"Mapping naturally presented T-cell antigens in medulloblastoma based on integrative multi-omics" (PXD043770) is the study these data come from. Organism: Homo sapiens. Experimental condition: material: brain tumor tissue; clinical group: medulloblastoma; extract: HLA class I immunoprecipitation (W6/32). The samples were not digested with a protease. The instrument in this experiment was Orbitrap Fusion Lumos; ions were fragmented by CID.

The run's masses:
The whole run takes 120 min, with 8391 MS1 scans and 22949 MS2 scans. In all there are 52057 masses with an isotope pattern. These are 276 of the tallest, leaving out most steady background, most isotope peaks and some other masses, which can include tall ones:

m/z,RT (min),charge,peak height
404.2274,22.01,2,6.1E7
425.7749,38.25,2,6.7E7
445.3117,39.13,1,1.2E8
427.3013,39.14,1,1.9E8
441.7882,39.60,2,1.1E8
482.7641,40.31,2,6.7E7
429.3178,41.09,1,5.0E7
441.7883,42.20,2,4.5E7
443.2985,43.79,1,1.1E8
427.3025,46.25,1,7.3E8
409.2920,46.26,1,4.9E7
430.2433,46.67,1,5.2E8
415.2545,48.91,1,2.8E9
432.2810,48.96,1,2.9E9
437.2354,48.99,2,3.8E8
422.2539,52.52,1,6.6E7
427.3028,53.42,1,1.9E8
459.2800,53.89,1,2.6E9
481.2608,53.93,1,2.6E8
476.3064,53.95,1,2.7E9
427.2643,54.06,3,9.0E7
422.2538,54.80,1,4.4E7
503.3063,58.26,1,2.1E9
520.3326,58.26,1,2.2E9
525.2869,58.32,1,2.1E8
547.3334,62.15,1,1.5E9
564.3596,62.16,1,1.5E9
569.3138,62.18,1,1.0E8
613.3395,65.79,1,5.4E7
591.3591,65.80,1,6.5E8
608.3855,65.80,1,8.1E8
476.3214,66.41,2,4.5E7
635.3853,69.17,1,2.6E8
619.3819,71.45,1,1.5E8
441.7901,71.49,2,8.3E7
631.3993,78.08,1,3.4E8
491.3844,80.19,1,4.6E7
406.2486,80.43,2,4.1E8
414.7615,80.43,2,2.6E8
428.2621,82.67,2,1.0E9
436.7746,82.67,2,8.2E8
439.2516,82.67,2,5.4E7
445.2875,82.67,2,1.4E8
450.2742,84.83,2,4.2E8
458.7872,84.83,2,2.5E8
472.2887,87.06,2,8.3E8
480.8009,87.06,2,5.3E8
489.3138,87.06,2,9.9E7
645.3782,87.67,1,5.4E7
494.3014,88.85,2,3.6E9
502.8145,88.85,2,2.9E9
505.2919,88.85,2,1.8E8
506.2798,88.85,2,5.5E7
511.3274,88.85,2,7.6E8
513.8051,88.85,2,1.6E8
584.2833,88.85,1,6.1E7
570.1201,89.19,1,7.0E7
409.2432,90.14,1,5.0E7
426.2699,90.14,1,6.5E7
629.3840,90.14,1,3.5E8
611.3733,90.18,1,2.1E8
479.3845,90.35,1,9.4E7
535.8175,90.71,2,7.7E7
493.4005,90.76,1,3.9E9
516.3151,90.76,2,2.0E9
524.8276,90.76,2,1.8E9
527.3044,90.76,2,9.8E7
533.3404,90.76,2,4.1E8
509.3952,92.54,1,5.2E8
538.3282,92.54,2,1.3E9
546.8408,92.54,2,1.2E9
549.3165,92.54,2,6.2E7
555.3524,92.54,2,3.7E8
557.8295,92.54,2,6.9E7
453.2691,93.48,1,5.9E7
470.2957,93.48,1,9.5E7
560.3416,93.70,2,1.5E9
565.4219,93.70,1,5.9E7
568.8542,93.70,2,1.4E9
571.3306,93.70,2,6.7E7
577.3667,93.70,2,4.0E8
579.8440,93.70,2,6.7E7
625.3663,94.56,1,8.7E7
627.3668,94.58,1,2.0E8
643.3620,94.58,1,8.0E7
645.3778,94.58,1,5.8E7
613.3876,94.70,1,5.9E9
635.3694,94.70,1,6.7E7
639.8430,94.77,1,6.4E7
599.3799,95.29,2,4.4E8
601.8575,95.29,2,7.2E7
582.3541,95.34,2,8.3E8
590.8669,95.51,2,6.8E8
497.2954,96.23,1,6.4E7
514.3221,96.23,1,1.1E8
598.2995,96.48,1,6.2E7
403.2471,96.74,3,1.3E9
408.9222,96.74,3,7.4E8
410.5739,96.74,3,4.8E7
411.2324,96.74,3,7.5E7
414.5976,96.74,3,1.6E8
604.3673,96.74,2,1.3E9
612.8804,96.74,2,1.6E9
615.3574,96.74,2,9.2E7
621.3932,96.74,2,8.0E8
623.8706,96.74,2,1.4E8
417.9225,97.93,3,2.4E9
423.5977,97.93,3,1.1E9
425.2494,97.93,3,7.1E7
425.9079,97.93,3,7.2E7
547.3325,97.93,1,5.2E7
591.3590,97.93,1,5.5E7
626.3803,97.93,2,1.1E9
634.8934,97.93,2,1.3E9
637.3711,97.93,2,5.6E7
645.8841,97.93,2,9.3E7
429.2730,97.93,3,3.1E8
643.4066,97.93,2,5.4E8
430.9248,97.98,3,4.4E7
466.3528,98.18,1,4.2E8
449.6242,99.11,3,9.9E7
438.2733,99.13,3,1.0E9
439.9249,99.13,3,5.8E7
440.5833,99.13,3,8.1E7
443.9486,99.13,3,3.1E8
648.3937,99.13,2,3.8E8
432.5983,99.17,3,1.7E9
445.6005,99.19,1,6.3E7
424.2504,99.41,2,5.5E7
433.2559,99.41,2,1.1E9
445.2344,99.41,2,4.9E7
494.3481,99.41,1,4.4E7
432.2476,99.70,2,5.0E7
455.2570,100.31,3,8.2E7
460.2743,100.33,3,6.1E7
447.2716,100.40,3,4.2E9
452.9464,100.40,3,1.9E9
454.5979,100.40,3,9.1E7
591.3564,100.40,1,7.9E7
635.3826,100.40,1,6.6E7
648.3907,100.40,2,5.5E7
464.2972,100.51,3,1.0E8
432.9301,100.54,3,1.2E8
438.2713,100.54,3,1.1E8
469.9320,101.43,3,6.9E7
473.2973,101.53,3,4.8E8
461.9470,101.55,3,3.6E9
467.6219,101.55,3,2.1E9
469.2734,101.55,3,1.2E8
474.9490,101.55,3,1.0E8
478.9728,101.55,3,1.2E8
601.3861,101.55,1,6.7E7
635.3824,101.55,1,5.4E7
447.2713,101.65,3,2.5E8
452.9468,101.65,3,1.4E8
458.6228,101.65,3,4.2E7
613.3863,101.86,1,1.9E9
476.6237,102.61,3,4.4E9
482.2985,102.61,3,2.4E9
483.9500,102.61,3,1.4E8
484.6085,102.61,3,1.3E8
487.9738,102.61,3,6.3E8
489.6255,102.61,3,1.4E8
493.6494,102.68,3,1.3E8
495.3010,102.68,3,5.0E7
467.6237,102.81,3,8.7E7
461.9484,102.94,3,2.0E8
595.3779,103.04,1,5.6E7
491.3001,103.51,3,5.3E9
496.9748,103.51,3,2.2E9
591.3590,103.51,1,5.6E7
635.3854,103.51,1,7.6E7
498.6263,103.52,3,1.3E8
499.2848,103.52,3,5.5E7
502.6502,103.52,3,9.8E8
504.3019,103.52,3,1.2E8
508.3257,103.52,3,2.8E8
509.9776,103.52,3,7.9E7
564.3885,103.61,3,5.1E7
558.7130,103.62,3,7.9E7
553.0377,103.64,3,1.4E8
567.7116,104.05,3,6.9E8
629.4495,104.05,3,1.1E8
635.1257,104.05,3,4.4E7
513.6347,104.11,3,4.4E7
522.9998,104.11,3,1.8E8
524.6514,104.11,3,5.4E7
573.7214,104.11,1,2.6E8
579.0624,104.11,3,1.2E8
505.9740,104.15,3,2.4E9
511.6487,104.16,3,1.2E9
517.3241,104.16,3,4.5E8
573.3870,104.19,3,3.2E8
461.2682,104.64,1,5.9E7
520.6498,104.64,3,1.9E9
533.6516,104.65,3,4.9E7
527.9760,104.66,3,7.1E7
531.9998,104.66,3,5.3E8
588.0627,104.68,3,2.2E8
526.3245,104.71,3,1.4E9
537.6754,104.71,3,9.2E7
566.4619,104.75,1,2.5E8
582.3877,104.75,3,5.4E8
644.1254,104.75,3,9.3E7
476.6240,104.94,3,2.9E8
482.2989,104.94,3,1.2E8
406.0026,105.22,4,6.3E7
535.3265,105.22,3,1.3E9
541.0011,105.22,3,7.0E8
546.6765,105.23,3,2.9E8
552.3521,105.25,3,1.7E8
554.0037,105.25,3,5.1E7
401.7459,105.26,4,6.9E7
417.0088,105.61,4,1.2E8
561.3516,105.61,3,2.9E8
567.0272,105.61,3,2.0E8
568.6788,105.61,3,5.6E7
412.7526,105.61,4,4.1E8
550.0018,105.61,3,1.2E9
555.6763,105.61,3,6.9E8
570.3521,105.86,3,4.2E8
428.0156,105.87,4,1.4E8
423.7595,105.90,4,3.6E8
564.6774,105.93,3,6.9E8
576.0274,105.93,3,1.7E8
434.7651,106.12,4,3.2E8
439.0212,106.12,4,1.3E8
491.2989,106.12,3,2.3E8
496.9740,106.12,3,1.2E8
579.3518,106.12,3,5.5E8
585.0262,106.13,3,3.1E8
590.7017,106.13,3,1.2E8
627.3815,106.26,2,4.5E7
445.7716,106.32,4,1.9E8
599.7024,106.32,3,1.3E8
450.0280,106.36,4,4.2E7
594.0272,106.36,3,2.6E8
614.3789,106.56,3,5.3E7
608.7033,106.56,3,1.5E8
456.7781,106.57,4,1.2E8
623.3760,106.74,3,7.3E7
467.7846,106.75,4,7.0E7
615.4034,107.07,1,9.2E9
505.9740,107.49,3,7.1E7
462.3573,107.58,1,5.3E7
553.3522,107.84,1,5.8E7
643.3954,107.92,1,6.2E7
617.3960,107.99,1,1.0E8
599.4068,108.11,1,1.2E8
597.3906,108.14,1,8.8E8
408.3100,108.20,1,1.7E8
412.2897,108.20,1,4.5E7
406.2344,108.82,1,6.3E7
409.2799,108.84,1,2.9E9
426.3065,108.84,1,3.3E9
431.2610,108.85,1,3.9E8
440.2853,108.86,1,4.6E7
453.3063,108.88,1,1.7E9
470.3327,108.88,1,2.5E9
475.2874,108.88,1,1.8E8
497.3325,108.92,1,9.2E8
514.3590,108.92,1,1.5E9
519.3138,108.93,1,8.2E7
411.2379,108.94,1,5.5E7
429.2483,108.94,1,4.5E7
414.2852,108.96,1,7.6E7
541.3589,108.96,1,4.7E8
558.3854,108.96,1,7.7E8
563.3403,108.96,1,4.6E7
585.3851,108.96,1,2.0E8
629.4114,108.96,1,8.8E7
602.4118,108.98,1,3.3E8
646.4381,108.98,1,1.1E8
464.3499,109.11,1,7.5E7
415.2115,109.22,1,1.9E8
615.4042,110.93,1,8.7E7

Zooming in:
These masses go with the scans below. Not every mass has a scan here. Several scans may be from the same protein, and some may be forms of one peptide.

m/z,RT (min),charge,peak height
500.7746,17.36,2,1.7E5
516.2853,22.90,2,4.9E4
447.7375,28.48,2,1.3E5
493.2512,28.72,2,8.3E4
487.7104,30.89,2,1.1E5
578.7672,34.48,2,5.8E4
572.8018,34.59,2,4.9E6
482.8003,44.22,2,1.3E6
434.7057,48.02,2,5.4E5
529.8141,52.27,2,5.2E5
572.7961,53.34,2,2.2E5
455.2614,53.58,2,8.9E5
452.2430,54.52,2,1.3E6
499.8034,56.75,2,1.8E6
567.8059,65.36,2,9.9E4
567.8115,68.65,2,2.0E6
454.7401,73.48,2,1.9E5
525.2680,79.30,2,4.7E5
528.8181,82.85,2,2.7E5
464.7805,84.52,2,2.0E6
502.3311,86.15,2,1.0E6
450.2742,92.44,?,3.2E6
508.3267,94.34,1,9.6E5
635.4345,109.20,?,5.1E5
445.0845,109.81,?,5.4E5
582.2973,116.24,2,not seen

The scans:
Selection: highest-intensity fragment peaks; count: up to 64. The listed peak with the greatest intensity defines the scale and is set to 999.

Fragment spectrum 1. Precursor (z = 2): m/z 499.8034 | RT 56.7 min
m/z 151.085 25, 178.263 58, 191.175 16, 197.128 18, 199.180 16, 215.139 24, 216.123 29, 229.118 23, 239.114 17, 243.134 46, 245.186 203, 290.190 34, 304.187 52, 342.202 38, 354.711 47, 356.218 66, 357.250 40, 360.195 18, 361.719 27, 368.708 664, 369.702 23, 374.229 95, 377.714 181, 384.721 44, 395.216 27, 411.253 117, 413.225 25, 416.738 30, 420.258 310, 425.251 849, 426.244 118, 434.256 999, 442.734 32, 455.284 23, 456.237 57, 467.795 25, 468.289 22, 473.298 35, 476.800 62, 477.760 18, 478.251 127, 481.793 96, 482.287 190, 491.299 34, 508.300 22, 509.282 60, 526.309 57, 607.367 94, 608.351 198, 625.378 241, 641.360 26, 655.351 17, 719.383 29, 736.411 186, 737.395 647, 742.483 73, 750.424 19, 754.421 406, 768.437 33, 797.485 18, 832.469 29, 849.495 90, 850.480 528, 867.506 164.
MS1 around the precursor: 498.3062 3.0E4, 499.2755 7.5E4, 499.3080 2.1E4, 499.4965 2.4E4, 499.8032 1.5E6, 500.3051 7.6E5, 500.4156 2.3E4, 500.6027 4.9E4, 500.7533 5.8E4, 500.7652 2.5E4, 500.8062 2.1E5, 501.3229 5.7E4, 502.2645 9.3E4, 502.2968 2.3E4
Peak annotations: 434.256 = b7(2+), 425.251 = b7-18(2+), 368.708 = b6-18(2+), 737.395 = b6-17, 850.480 = b7-17, 754.421 = b6, 625.378 = b5, 245.186 = y2, 608.351 = b5-17, 736.411 = b6-18, 377.714 = b6(2+), 867.506 = b7, 374.229 = y3, 607.367 = b5-18, 849.495 = b7-18, 742.483 = y6, 356.218 = y3-18, 509.282 = b4-17, 526.309 = b4, 304.187 = b5-18(2+), 243.134 = internal EL, 342.202 = internal IVE, 473.298 = y4, 395.216 = b3-18, 413.225 = b3, 215.139 = internal EL-28, 229.118 = internal VE, 455.284 = y4-18, 508.300 = b4-18, 239.114 = b2-18
Peptide call: QQRIVELI [very high]

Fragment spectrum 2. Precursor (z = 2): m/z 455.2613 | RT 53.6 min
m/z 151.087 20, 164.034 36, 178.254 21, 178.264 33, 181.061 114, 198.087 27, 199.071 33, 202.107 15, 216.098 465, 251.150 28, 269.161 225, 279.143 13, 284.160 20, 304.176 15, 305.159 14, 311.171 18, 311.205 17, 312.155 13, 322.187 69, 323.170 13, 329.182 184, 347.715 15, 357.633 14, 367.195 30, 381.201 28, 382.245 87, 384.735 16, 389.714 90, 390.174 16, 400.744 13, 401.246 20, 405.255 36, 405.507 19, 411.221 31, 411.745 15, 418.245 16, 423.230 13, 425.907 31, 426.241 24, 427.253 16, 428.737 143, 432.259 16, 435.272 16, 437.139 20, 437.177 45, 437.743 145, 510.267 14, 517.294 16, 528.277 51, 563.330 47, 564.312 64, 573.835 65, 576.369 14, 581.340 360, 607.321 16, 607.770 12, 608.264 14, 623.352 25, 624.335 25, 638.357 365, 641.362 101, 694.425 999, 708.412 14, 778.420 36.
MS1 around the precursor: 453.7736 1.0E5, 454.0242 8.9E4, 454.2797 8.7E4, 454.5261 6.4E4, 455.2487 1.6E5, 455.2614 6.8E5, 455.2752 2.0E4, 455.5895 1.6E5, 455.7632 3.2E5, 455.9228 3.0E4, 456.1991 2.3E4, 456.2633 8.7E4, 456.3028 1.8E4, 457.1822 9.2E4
Peak annotations: 694.425 = y6, 216.098 = b2, 581.340 = y5, 269.161 = y2, 329.182 = b3, 641.362 = b6, 389.714 = b7(2+), 382.245 = y3, 322.187 = internal ALH, 564.312 = y5-17, 528.277 = b5, 778.420 = b7, 199.071 = b2-17, 251.150 = y2-18, 381.201 = b7-17(2+), 198.087 = b2-18, 624.335 = b6-17, 623.352 = b6-18, 311.171 = b3-18, 435.272 = y4-18, 411.745 = y7(2+), 347.715 = y6(2+), 510.267 = b5-18, 312.155 = b3-17
Peptide call: SQLQALHI [very high]

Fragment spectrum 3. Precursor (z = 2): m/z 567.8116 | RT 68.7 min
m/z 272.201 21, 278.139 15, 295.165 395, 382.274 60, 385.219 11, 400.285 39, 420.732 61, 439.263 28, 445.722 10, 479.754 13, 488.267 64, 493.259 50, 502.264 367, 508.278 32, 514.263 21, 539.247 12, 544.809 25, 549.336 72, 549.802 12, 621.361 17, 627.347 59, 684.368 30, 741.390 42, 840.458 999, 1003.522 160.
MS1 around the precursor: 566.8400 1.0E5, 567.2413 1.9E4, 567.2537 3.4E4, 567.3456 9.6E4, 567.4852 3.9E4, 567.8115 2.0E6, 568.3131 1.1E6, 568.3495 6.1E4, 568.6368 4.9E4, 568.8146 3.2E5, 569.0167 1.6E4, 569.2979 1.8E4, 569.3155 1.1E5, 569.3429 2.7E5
Peak annotations: 840.458 = b8, 295.165 = y2, 502.264 = b9(2+), 1003.522 = b9, 420.732 = b8(2+), 627.347 = b5, 493.259 = b9-18(2+), 741.390 = b7, 508.278 = y5, 684.368 = b6, 514.263 = b4, 621.361 = y6, 385.219 = b3
Peptide call: RLDELGGVYL [very high]

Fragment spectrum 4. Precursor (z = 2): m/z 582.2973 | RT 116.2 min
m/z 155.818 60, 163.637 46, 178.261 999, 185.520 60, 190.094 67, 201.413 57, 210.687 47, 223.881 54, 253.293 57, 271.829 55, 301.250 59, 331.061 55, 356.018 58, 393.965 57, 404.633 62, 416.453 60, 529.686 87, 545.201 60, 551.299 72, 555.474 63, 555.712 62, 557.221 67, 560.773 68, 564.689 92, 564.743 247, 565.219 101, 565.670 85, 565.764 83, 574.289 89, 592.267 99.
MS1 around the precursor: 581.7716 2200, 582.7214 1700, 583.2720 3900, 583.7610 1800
Peak annotations: no ion series assigned
Peptide call: not identified

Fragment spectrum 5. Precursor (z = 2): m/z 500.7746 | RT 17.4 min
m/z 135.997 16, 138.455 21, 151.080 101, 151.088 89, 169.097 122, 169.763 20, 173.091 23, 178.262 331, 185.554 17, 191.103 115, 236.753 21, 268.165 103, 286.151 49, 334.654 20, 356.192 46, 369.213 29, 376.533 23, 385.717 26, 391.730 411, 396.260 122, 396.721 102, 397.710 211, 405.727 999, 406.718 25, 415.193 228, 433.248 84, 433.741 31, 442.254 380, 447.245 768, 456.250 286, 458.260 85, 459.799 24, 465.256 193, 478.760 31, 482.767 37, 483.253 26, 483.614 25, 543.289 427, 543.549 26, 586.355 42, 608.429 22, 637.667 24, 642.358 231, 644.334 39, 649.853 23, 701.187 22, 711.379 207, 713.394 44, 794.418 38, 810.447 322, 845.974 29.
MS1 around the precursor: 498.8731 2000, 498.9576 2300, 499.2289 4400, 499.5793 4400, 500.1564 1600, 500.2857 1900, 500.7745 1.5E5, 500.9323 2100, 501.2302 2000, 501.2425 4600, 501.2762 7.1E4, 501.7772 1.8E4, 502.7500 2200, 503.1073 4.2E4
Peak annotations: 405.727 = b7(2+), 447.245 = b8-18(2+), 543.289 = b4, 810.447 = b7, 456.250 = b8(2+), 415.193 = b3, 711.379 = b6, 396.260 = internal KPAV, 169.097 = internal PA, 191.103 = y2, 268.165 = internal PAV, 396.721 = b7-18(2+), 458.260 = y5, 286.151 = b2, 356.192 = b6(2+), 586.355 = y6, 369.213 = internal PAVT, 173.091 = y2-18
Peptide call: REEKPAVTA [very high]

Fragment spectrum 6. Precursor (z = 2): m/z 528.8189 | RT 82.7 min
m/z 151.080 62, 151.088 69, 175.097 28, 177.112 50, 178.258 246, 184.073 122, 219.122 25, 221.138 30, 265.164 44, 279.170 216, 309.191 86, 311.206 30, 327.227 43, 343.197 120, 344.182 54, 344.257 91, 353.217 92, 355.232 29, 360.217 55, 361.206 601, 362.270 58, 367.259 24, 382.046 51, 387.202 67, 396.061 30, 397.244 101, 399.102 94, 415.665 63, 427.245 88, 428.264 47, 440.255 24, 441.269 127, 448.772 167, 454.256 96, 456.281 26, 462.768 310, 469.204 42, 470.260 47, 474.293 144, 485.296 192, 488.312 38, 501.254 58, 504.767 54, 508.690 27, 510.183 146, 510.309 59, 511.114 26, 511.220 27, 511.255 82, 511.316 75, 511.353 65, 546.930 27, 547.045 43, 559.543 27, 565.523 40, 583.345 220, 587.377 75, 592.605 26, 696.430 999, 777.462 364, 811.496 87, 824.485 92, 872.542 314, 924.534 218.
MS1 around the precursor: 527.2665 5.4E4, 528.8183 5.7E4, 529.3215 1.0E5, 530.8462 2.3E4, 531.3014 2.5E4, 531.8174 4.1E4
Peak annotations: 696.430 = b6, 361.206 = y3, 583.345 = b5, 474.293 = y4, 343.197 = y3-18, 824.485 = b7, 811.496 = y7-18, 587.377 = y5, 344.182 = y3-17, 470.260 = b4, 355.232 = internal LIQ, 456.281 = y4-18
Peptide call: VQLELIQTI [very high]

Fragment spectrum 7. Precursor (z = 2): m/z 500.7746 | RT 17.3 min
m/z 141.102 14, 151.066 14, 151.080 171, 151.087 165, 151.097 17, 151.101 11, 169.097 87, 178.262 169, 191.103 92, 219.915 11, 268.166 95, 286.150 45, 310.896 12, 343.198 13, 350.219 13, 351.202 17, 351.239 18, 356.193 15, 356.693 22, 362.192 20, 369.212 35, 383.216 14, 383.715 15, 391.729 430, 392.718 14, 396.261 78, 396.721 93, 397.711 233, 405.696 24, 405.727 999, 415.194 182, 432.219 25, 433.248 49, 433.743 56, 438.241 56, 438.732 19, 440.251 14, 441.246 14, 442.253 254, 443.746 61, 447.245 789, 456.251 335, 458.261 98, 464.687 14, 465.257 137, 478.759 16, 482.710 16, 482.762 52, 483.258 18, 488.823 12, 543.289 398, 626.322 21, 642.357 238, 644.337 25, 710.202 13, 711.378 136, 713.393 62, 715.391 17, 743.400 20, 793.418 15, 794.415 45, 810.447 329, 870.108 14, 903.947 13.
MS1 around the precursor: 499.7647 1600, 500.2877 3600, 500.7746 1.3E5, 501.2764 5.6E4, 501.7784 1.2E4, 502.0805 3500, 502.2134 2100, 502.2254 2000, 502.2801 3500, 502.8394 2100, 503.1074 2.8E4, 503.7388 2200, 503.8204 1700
The same precursor as scan 5 and at about the same time. Shared peaks include that scan's b4, b6, b6(2+), b7, b7(2+), b8(2+), y2 and y5.
Peak annotations: 405.727 = b7(2+), 447.245 = b8-18(2+), 543.289 = b4, 456.251 = b8(2+), 810.447 = b7, 415.194 = b3, 711.378 = b6, 458.261 = y5, 268.166 = internal PAV, 396.721 = b7-18(2+), 191.103 = y2, 169.097 = internal PA, 396.261 = internal KPAV, 286.150 = b2, 369.212 = internal PAVT, 356.193 = b6(2+), 793.418 = b7-17, 440.251 = y5-18, 141.102 = internal PA-28, 343.198 = y4-18
Peptide call: REEKPAVTA [very high]

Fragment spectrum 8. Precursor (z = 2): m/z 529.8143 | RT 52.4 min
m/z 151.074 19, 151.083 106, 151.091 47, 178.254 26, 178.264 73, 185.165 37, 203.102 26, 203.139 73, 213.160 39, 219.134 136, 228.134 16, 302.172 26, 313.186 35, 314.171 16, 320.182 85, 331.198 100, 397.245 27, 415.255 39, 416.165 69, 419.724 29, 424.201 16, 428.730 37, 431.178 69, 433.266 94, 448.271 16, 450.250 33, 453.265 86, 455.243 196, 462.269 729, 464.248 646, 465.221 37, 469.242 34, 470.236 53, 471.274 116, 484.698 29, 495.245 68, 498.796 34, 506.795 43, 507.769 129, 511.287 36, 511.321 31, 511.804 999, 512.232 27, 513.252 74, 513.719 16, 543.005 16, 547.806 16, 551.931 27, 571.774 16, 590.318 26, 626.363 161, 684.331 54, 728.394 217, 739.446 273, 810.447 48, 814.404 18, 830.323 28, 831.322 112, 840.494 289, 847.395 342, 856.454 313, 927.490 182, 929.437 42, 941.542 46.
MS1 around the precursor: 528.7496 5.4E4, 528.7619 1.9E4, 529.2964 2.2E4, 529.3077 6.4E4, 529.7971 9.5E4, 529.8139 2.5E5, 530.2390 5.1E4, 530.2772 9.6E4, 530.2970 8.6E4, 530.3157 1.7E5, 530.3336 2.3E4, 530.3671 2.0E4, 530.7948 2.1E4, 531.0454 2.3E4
Peak annotations: 462.269 = b8-18(2+), 840.494 = b7, 739.446 = b6, 626.363 = b5, 219.134 = y2, 471.274 = b8(2+), 433.266 = y4, 320.182 = y3, 941.542 = b8, 415.255 = y4-18, 302.172 = y3-18
Peptide call: RQIEVLTTV [very high]
Likely also present: VIYDVSHNI (2+), giving 213.160 = b2, 470.236 = y4, 590.318 = b5, 684.331 = y6, 814.404 = b7, 847.395 = y7

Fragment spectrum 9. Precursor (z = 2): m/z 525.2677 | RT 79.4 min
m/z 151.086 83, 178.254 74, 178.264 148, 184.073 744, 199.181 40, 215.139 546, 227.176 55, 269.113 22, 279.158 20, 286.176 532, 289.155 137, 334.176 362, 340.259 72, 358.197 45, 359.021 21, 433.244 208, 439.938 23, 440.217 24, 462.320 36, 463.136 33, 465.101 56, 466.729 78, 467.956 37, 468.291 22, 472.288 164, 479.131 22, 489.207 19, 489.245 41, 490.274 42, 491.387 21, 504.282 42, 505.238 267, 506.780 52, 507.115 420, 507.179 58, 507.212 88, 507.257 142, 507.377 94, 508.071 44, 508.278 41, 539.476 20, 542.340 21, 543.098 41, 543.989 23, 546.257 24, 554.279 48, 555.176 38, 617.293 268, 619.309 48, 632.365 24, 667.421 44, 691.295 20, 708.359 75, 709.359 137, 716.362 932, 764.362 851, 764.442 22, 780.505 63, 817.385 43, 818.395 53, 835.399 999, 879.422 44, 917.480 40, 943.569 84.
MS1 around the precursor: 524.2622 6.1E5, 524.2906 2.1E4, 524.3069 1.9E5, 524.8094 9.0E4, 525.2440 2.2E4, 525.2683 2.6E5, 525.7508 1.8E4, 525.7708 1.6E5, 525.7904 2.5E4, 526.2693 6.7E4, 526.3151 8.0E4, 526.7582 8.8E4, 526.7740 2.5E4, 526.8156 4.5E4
Peak annotations: 835.399 = b8, 716.362 = y7, 764.362 = b7, 215.139 = y2, 286.176 = y3, 334.176 = b3, 617.293 = b6, 433.244 = y4, 619.309 = y6, 879.422 = y8, 817.385 = b8-18, 504.282 = y5, 546.257 = b5
Peptide call: GLYPDAFAPV [very high]

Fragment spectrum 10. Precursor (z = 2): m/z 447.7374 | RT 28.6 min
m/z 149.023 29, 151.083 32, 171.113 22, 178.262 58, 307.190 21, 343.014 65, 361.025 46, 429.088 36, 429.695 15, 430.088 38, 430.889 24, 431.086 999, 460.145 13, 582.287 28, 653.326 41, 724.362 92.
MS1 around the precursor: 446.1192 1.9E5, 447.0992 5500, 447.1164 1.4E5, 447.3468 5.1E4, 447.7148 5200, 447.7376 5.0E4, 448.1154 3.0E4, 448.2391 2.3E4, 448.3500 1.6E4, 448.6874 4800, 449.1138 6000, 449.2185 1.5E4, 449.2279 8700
Peak annotations: 724.362 = y7, 653.326 = y6, 582.287 = y5, 171.113 = b2
Peptide call: GIAASPEHI [high]

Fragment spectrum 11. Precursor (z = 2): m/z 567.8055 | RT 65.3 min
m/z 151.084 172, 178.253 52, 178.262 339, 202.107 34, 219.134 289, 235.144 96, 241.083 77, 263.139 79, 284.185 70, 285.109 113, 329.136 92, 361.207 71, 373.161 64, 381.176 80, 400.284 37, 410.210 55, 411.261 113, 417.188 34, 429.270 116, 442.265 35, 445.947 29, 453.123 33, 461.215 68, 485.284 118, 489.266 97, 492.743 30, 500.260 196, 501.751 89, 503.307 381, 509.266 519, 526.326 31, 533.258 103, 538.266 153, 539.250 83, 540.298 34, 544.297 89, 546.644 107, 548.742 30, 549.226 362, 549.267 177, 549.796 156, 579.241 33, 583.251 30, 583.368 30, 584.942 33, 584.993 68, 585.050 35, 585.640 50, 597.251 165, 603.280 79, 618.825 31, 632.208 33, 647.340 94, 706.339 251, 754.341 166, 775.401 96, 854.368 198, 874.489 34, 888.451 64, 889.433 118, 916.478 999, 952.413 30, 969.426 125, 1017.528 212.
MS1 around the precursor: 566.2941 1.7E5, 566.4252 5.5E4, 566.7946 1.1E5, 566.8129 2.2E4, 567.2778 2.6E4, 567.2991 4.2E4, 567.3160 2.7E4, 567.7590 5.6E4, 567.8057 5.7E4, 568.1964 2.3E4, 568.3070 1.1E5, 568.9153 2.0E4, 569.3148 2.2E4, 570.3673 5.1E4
Peak annotations: 916.478 = b8, 509.266 = b9(2+), 219.134 = y2, 706.339 = b6, 1017.528 = b9, 500.260 = b9-18(2+), 429.270 = y4, 411.261 = y4-18, 544.297 = y5
Peptide call: KLFDSDPITV [moderate]
Likely also present: YLQEIQTQL (2+), giving 361.207 = y3, 489.266 = y4, 647.340 = b5, 775.401 = b6

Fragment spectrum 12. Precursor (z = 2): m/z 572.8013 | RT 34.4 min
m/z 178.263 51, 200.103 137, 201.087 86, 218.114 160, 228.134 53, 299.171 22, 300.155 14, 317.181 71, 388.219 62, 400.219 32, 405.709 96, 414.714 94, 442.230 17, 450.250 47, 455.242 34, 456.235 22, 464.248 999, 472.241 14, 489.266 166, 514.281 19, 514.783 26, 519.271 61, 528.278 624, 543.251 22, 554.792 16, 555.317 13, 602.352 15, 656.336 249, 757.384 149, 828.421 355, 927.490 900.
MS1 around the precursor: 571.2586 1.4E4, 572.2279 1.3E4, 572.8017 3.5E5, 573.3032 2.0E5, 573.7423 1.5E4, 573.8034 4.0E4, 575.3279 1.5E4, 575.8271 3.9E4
Peak annotations: 464.248 = b8(2+), 927.490 = b8, 528.278 = b9(2+), 828.421 = b7, 656.336 = b5, 489.266 = y5, 218.114 = y2, 757.384 = b6, 200.103 = y2-18, 405.709 = b7-18(2+), 414.714 = b7(2+), 201.087 = y2-17, 317.181 = y3, 388.219 = y4, 519.271 = b9-18(2+), 228.134 = internal VQ, 455.242 = b8-18(2+), 400.219 = internal TAVQ, 543.251 = b4, 299.171 = y3-18, 602.352 = y6, 472.241 = y5-17, 300.155 = y3-17
Peptide call: REQEITAVQA [very high]

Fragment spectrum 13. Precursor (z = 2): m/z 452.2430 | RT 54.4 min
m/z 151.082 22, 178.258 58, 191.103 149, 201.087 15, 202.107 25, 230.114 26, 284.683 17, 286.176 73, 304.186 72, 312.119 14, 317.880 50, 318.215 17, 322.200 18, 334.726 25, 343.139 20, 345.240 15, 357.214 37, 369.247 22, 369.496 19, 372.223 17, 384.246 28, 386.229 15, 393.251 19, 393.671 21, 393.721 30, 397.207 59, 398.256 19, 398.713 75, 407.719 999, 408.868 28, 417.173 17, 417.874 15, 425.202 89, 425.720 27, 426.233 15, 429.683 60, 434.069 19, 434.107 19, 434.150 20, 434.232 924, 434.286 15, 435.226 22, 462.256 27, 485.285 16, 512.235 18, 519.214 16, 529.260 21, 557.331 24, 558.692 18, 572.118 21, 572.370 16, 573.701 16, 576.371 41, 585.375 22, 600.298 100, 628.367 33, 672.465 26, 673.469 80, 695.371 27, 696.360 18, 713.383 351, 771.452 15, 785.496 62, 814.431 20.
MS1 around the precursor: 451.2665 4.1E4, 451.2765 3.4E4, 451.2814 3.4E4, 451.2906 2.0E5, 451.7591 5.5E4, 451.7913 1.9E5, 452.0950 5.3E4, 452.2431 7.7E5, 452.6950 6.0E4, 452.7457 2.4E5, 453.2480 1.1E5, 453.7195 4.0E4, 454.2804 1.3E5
Peak annotations: 713.383 = b7, 191.103 = y2, 600.298 = b6, 425.202 = b4-17, 286.176 = y3-18, 304.186 = y3, 357.214 = y4-18, 628.367 = y7-18, 695.371 = b7-18, 462.256 = y5, 230.114 = a2, 557.331 = y6-18, 529.260 = b5, 814.431 = b8, 696.360 = b7-17, 512.235 = b5-17, 312.119 = b3-17
Peptide call: QEALSALTA [very high]

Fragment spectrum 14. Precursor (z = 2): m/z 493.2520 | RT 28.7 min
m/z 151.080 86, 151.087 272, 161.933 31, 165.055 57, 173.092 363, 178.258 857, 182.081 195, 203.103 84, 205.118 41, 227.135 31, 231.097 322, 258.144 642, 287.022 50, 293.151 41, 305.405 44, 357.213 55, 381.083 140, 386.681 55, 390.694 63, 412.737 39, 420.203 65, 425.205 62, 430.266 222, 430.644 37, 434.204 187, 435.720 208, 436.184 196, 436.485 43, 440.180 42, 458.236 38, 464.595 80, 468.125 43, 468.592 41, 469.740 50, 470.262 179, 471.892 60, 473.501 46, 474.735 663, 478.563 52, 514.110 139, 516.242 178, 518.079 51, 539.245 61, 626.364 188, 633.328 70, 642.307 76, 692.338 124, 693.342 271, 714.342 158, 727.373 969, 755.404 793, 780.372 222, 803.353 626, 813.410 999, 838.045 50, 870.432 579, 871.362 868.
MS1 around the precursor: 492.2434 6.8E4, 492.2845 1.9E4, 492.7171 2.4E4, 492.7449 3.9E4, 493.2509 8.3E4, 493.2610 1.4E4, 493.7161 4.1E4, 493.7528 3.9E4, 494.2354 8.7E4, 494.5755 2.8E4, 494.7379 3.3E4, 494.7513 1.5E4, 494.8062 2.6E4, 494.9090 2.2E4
Peak annotations: 813.410 = b7, 755.404 = y7, 258.144 = internal TVG, 870.432 = b8, 173.092 = y2, 231.097 = b2, 435.720 = b8(2+), 626.364 = y6, 470.262 = y5, 516.242 = b4, 714.342 = b6, 203.103 = a2
Peptide call: TEERPTVGP [very high]

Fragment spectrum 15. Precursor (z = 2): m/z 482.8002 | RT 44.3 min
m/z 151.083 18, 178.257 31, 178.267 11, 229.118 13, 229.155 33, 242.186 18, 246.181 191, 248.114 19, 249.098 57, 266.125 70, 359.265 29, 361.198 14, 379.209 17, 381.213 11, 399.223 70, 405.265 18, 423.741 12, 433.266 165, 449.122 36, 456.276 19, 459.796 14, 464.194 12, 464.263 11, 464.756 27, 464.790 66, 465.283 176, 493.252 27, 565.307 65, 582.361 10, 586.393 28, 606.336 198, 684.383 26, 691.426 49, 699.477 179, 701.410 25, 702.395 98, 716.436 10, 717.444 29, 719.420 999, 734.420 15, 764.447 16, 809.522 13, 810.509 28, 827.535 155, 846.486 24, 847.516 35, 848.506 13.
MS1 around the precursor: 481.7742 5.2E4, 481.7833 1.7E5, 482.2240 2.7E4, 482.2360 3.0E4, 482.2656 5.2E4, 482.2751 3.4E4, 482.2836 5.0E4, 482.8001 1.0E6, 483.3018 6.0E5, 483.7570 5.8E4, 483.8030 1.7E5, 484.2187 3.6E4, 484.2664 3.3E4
Peak annotations: 719.420 = b6, 606.336 = b5, 246.181 = y2, 699.477 = y6, 827.535 = y7, 702.395 = b6-17, 266.125 = b2, 249.098 = b2-17, 691.426 = a6, 847.516 = b7, 229.155 = y2-17, 359.265 = y3, 810.509 = y7-17, 586.393 = y5, 493.252 = b4, 701.410 = b6-18, 248.114 = b2-18, 242.186 = internal IK, 379.209 = b3, 361.198 = b3-18
Peptide call: HQINLIKV [very high]

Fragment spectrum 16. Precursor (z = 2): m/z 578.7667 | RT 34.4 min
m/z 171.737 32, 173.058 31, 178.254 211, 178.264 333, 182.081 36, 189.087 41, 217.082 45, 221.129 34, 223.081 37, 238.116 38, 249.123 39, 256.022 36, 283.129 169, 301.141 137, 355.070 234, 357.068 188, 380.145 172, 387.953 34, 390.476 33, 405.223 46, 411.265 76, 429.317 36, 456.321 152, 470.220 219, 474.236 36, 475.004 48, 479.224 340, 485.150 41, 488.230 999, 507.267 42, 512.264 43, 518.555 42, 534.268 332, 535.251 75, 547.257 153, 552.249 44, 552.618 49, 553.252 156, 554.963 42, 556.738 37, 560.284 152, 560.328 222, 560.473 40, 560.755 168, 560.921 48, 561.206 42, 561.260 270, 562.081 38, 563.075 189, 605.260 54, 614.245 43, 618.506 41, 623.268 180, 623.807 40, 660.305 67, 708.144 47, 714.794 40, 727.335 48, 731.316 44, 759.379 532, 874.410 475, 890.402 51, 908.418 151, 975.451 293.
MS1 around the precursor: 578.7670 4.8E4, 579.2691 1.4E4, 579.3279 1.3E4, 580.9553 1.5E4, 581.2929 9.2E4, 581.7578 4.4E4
Peak annotations: 488.230 = b8(2+), 759.379 = b6, 874.410 = b7, 479.224 = b8-18(2+), 534.268 = b4, 975.451 = b8, 623.268 = y5, 380.145 = y3-18, 283.129 = y2, 908.418 = y7, 605.260 = y5-18, 890.402 = y7-18, 405.223 = b3, 217.082 = internal DT, 189.087 = internal DT-28, 249.123 = b2, 182.081 = y1, 221.129 = a2
Peptide call: FTREPQDTY [very high]

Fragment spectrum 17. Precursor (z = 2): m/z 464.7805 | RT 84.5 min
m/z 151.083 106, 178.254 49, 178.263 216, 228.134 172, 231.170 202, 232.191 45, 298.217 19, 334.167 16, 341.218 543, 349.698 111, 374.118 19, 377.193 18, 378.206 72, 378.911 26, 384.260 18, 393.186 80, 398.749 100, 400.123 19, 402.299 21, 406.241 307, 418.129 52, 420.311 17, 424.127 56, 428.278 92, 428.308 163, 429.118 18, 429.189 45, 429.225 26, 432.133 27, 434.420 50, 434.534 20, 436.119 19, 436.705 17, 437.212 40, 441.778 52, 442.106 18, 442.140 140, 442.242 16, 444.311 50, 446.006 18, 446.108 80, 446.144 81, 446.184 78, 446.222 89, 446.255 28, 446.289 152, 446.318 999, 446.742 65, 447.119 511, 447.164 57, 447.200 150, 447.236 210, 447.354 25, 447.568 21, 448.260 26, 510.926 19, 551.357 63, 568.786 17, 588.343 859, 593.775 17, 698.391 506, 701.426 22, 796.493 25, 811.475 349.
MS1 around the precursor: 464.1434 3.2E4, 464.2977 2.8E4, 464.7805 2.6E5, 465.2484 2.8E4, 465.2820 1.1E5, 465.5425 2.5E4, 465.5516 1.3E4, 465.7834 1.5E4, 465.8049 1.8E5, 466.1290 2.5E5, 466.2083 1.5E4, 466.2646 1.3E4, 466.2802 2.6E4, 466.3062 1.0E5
Peak annotations: 588.343 = y5, 341.218 = b3, 698.391 = b6, 811.475 = b7, 231.170 = y2, 228.134 = b2, 378.206 = y3, 551.357 = b5, 701.426 = y6
Peptide call: VQIPIM(ox)LV [very high]

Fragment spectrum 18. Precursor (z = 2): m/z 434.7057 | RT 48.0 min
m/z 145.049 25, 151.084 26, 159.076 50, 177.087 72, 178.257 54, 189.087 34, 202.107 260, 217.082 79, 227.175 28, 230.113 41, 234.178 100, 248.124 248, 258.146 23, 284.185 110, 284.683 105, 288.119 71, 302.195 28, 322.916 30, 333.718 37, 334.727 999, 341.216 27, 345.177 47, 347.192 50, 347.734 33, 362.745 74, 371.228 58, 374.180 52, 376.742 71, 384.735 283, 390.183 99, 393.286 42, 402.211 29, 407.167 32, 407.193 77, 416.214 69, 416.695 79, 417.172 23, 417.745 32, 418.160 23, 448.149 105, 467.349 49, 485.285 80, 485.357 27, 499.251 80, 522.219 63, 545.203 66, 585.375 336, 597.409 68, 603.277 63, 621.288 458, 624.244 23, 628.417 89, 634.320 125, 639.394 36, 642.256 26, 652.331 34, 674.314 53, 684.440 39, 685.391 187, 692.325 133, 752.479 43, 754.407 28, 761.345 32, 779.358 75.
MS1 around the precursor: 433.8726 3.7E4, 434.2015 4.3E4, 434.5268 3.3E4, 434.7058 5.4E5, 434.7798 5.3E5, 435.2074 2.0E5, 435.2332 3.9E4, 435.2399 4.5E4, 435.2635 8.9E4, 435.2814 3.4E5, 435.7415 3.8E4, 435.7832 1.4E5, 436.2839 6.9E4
Peak annotations: 621.288 = b6, 248.124 = y3, 692.325 = b7, 634.320 = y7-18, 217.082 = b2, 779.358 = b8, 177.087 = y2, 288.119 = b3, 416.214 = y5-18, 603.277 = b6-18, 522.219 = b5, 674.314 = b7-18, 159.076 = y2-18, 347.192 = y4, 345.177 = internal SVAS, 230.113 = y3-18, 189.087 = a2, 652.331 = y7, 761.345 = b8-18, 417.172 = b4-18, 258.146 = internal SVA
Peptide call: SEAFSVASA [very high]

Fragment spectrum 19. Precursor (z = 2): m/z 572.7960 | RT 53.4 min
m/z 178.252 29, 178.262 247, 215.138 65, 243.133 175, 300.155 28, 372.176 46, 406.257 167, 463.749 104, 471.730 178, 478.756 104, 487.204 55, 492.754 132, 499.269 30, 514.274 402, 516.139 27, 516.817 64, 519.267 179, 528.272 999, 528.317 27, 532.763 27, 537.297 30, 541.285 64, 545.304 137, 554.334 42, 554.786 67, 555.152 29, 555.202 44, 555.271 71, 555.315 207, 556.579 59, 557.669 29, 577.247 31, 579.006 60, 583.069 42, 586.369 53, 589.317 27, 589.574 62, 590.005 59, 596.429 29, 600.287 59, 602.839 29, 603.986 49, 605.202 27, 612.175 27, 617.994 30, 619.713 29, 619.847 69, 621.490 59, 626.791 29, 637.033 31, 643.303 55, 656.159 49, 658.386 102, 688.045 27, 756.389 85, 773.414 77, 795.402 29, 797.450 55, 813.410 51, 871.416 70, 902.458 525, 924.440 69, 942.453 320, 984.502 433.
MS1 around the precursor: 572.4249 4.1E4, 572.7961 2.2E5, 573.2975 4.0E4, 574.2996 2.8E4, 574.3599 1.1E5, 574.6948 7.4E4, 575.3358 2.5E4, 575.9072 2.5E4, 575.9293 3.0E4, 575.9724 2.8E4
Peak annotations: 528.272 = b9(2+), 902.458 = y8, 984.502 = b8, 519.267 = b9-18(2+), 243.133 = b2, 545.304 = y5, 492.754 = b8(2+), 658.386 = y6, 756.389 = b6, 773.414 = y7, 871.416 = b7, 215.138 = a2, 600.287 = b5, 487.204 = b4, 372.176 = b3, 300.155 = internal DLA
Peptide call: IEEDIRDLAA [very high]

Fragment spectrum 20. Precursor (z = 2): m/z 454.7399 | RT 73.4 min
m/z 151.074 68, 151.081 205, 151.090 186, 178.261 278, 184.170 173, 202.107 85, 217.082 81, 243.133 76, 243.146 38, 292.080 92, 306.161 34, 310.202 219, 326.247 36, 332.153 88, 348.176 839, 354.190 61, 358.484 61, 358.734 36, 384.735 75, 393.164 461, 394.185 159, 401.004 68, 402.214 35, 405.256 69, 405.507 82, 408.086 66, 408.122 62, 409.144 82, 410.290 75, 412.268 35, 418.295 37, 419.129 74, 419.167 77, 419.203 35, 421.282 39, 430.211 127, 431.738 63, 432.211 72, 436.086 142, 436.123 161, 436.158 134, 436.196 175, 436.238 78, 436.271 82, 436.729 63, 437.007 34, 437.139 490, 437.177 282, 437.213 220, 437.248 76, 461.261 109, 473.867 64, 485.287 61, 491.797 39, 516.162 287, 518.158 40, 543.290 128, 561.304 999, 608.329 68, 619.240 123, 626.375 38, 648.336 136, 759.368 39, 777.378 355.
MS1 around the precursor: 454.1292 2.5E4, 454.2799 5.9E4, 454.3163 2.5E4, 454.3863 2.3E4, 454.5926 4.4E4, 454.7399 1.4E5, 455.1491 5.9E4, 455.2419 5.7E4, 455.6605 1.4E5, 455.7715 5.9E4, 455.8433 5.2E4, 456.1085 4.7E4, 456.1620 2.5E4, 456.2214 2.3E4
Peak annotations: 561.304 = b5, 348.176 = y3, 777.378 = b7, 648.336 = b6, 543.290 = b5-18, 430.211 = b4-18, 461.261 = y4, 243.133 = y2-18, 608.329 = y5, 759.368 = b7-18
Peptide call: AQTFLSEI [moderate]; alternatively GTFAALSEL [very low]; alternatively TFAQLSEL [very low]
The evidence is split between these peptides.

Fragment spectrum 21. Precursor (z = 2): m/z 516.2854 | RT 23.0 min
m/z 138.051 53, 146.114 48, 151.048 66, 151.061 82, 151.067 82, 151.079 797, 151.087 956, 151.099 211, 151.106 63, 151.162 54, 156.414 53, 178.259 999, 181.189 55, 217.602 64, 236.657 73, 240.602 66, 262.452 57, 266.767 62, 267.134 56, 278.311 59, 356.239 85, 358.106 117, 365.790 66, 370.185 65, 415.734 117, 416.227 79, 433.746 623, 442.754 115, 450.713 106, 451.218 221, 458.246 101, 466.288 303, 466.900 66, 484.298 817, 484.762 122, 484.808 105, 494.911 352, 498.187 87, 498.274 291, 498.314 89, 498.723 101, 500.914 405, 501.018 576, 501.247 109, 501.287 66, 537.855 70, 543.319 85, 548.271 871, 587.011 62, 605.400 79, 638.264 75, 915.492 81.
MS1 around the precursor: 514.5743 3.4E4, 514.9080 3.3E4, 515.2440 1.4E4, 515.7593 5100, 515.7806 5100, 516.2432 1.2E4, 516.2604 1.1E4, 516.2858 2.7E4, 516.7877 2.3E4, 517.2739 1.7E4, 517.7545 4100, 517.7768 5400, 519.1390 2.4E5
Peak annotations: 548.271 = y5, 484.298 = b4, 433.746 = b8(2+), 466.288 = b4-18, 451.218 = y4, 356.239 = b3, 267.134 = y2
Peptide call: RAKQPPSTF [high]

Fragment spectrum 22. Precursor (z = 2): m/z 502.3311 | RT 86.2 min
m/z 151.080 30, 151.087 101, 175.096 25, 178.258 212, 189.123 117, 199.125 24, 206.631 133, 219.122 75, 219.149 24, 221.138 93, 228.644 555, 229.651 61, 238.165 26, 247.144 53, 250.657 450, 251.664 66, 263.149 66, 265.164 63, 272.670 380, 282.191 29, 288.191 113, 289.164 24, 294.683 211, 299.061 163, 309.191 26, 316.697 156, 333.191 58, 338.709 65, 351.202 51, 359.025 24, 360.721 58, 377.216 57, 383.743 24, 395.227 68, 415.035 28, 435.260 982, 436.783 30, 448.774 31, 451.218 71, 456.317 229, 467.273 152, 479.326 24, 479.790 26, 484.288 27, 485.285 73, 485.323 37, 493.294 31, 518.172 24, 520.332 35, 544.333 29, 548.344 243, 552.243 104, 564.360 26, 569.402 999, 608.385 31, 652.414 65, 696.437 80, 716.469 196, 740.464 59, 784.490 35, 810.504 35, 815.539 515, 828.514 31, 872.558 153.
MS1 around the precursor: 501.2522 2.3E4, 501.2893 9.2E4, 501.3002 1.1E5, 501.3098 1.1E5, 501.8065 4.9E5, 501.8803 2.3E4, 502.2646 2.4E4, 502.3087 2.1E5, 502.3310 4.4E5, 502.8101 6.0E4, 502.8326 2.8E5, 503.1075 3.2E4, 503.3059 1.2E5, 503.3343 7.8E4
Peak annotations: 569.402 = b5, 435.260 = y4, 815.539 = b7, 548.344 = y5, 456.317 = b4, 716.469 = b6, 872.558 = b8, 189.123 = y2, 288.191 = y3, 247.144 = internal FV, 436.783 = b8(2+), 219.149 = internal FV-28
Peptide call: KTLLLFVGL [very high]

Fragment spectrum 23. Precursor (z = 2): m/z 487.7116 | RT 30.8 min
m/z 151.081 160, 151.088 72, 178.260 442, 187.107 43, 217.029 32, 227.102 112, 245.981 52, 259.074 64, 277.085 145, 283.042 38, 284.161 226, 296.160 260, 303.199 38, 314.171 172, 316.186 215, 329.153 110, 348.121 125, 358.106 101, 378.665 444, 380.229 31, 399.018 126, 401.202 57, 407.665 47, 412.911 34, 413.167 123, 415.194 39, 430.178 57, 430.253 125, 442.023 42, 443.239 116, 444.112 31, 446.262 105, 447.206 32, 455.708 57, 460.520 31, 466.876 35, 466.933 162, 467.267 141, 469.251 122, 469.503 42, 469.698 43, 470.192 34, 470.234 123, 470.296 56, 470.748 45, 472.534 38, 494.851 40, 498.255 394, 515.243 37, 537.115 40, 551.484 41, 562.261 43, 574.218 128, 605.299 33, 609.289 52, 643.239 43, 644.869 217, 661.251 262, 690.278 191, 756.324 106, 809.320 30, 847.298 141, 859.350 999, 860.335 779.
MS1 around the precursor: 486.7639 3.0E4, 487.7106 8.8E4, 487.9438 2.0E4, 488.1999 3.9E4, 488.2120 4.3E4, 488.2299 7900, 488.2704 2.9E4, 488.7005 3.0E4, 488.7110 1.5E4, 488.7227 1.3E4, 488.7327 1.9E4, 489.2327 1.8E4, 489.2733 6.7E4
Peak annotations: 859.350 = b8, 498.255 = y5, 661.251 = b6, 296.160 = y3-18, 314.171 = y3, 574.218 = b5, 348.121 = b3, 413.167 = b4-64, 756.324 = y7-18, 401.202 = y4, 455.708 = precursor-64(2+), 609.289 = y6-18, 643.239 = b6-18
Peptide call: AEM(ox)EPSPTP [very high]

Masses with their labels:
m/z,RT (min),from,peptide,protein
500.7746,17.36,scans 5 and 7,REEKPAVTA,CRYAB
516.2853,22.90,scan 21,RAKQPPSTF,KDM3B
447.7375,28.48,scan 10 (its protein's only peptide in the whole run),GIAASPEHI,EHHADH (rests on one peptide)
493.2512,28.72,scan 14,TEERPTVGP,KDM3B
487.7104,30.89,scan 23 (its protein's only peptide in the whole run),AEM(ox)EPSPTP,HEYL (rests on one peptide)
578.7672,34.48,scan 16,FTREPQDTY,CLU
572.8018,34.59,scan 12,REQEITAVQA,RRBP1
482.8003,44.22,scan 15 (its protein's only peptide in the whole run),HQINLIKV,RPS12 (rests on one peptide)
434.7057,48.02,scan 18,SEAFSVASA,RPN2
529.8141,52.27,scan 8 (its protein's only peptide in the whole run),RQIEVLTTV,ITPRID2 (rests on one peptide)
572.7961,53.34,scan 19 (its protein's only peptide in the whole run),IEEDIRDLAA,DNTTIP1 (rests on one peptide)
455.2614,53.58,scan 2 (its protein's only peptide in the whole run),SQLQALHI,ROCK2 (rests on one peptide)
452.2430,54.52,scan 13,QEALSALTA,RPN2
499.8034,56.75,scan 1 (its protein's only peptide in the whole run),QQRIVELI,TOM1L2 (rests on one peptide)
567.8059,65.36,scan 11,KLFDSDPITV (uncertain),"CLU, if the peptide is right"
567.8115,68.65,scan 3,RLDELGGVYL,RPN2
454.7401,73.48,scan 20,AQTFLSEI (uncertain),"SSBP2 (or a close relative), if the peptide is right"
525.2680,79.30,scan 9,GLYPDAFAPV,ELANE
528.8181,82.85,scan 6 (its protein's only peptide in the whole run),VQLELIQTI,ARFGEF1 (or a close relative) (rests on one peptide)
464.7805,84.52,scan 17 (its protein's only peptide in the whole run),VQIPIM(ox)LV,RHEB (rests on one peptide)
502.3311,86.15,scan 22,KTLLLFVGL,CLU
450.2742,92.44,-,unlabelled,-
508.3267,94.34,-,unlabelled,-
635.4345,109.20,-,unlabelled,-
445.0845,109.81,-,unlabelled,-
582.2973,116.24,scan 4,unlabelled,-

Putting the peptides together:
- Scans 3, 13 and 18: 3 peptides of Dolichyl-diphosphooligosaccharide--protein glycosyltransferase subunit 2 (RPN2, P04844). These scans cover residues 142-150, 190-199 and 250-258 of its 631 residues.
- Scans 14 and 21: 2 peptides of Lysine-specific demethylase 3B (KDM3B, Q7LBC6). These scans cover residues 338-346 and 746-754 of its 1761 residues.
- Scans 16 and 22: 2 peptides of Clusterin (CLU, P10909). These scans cover residues 3-11 and 196-204 of its 449 residues. Scan 11 may belong here too.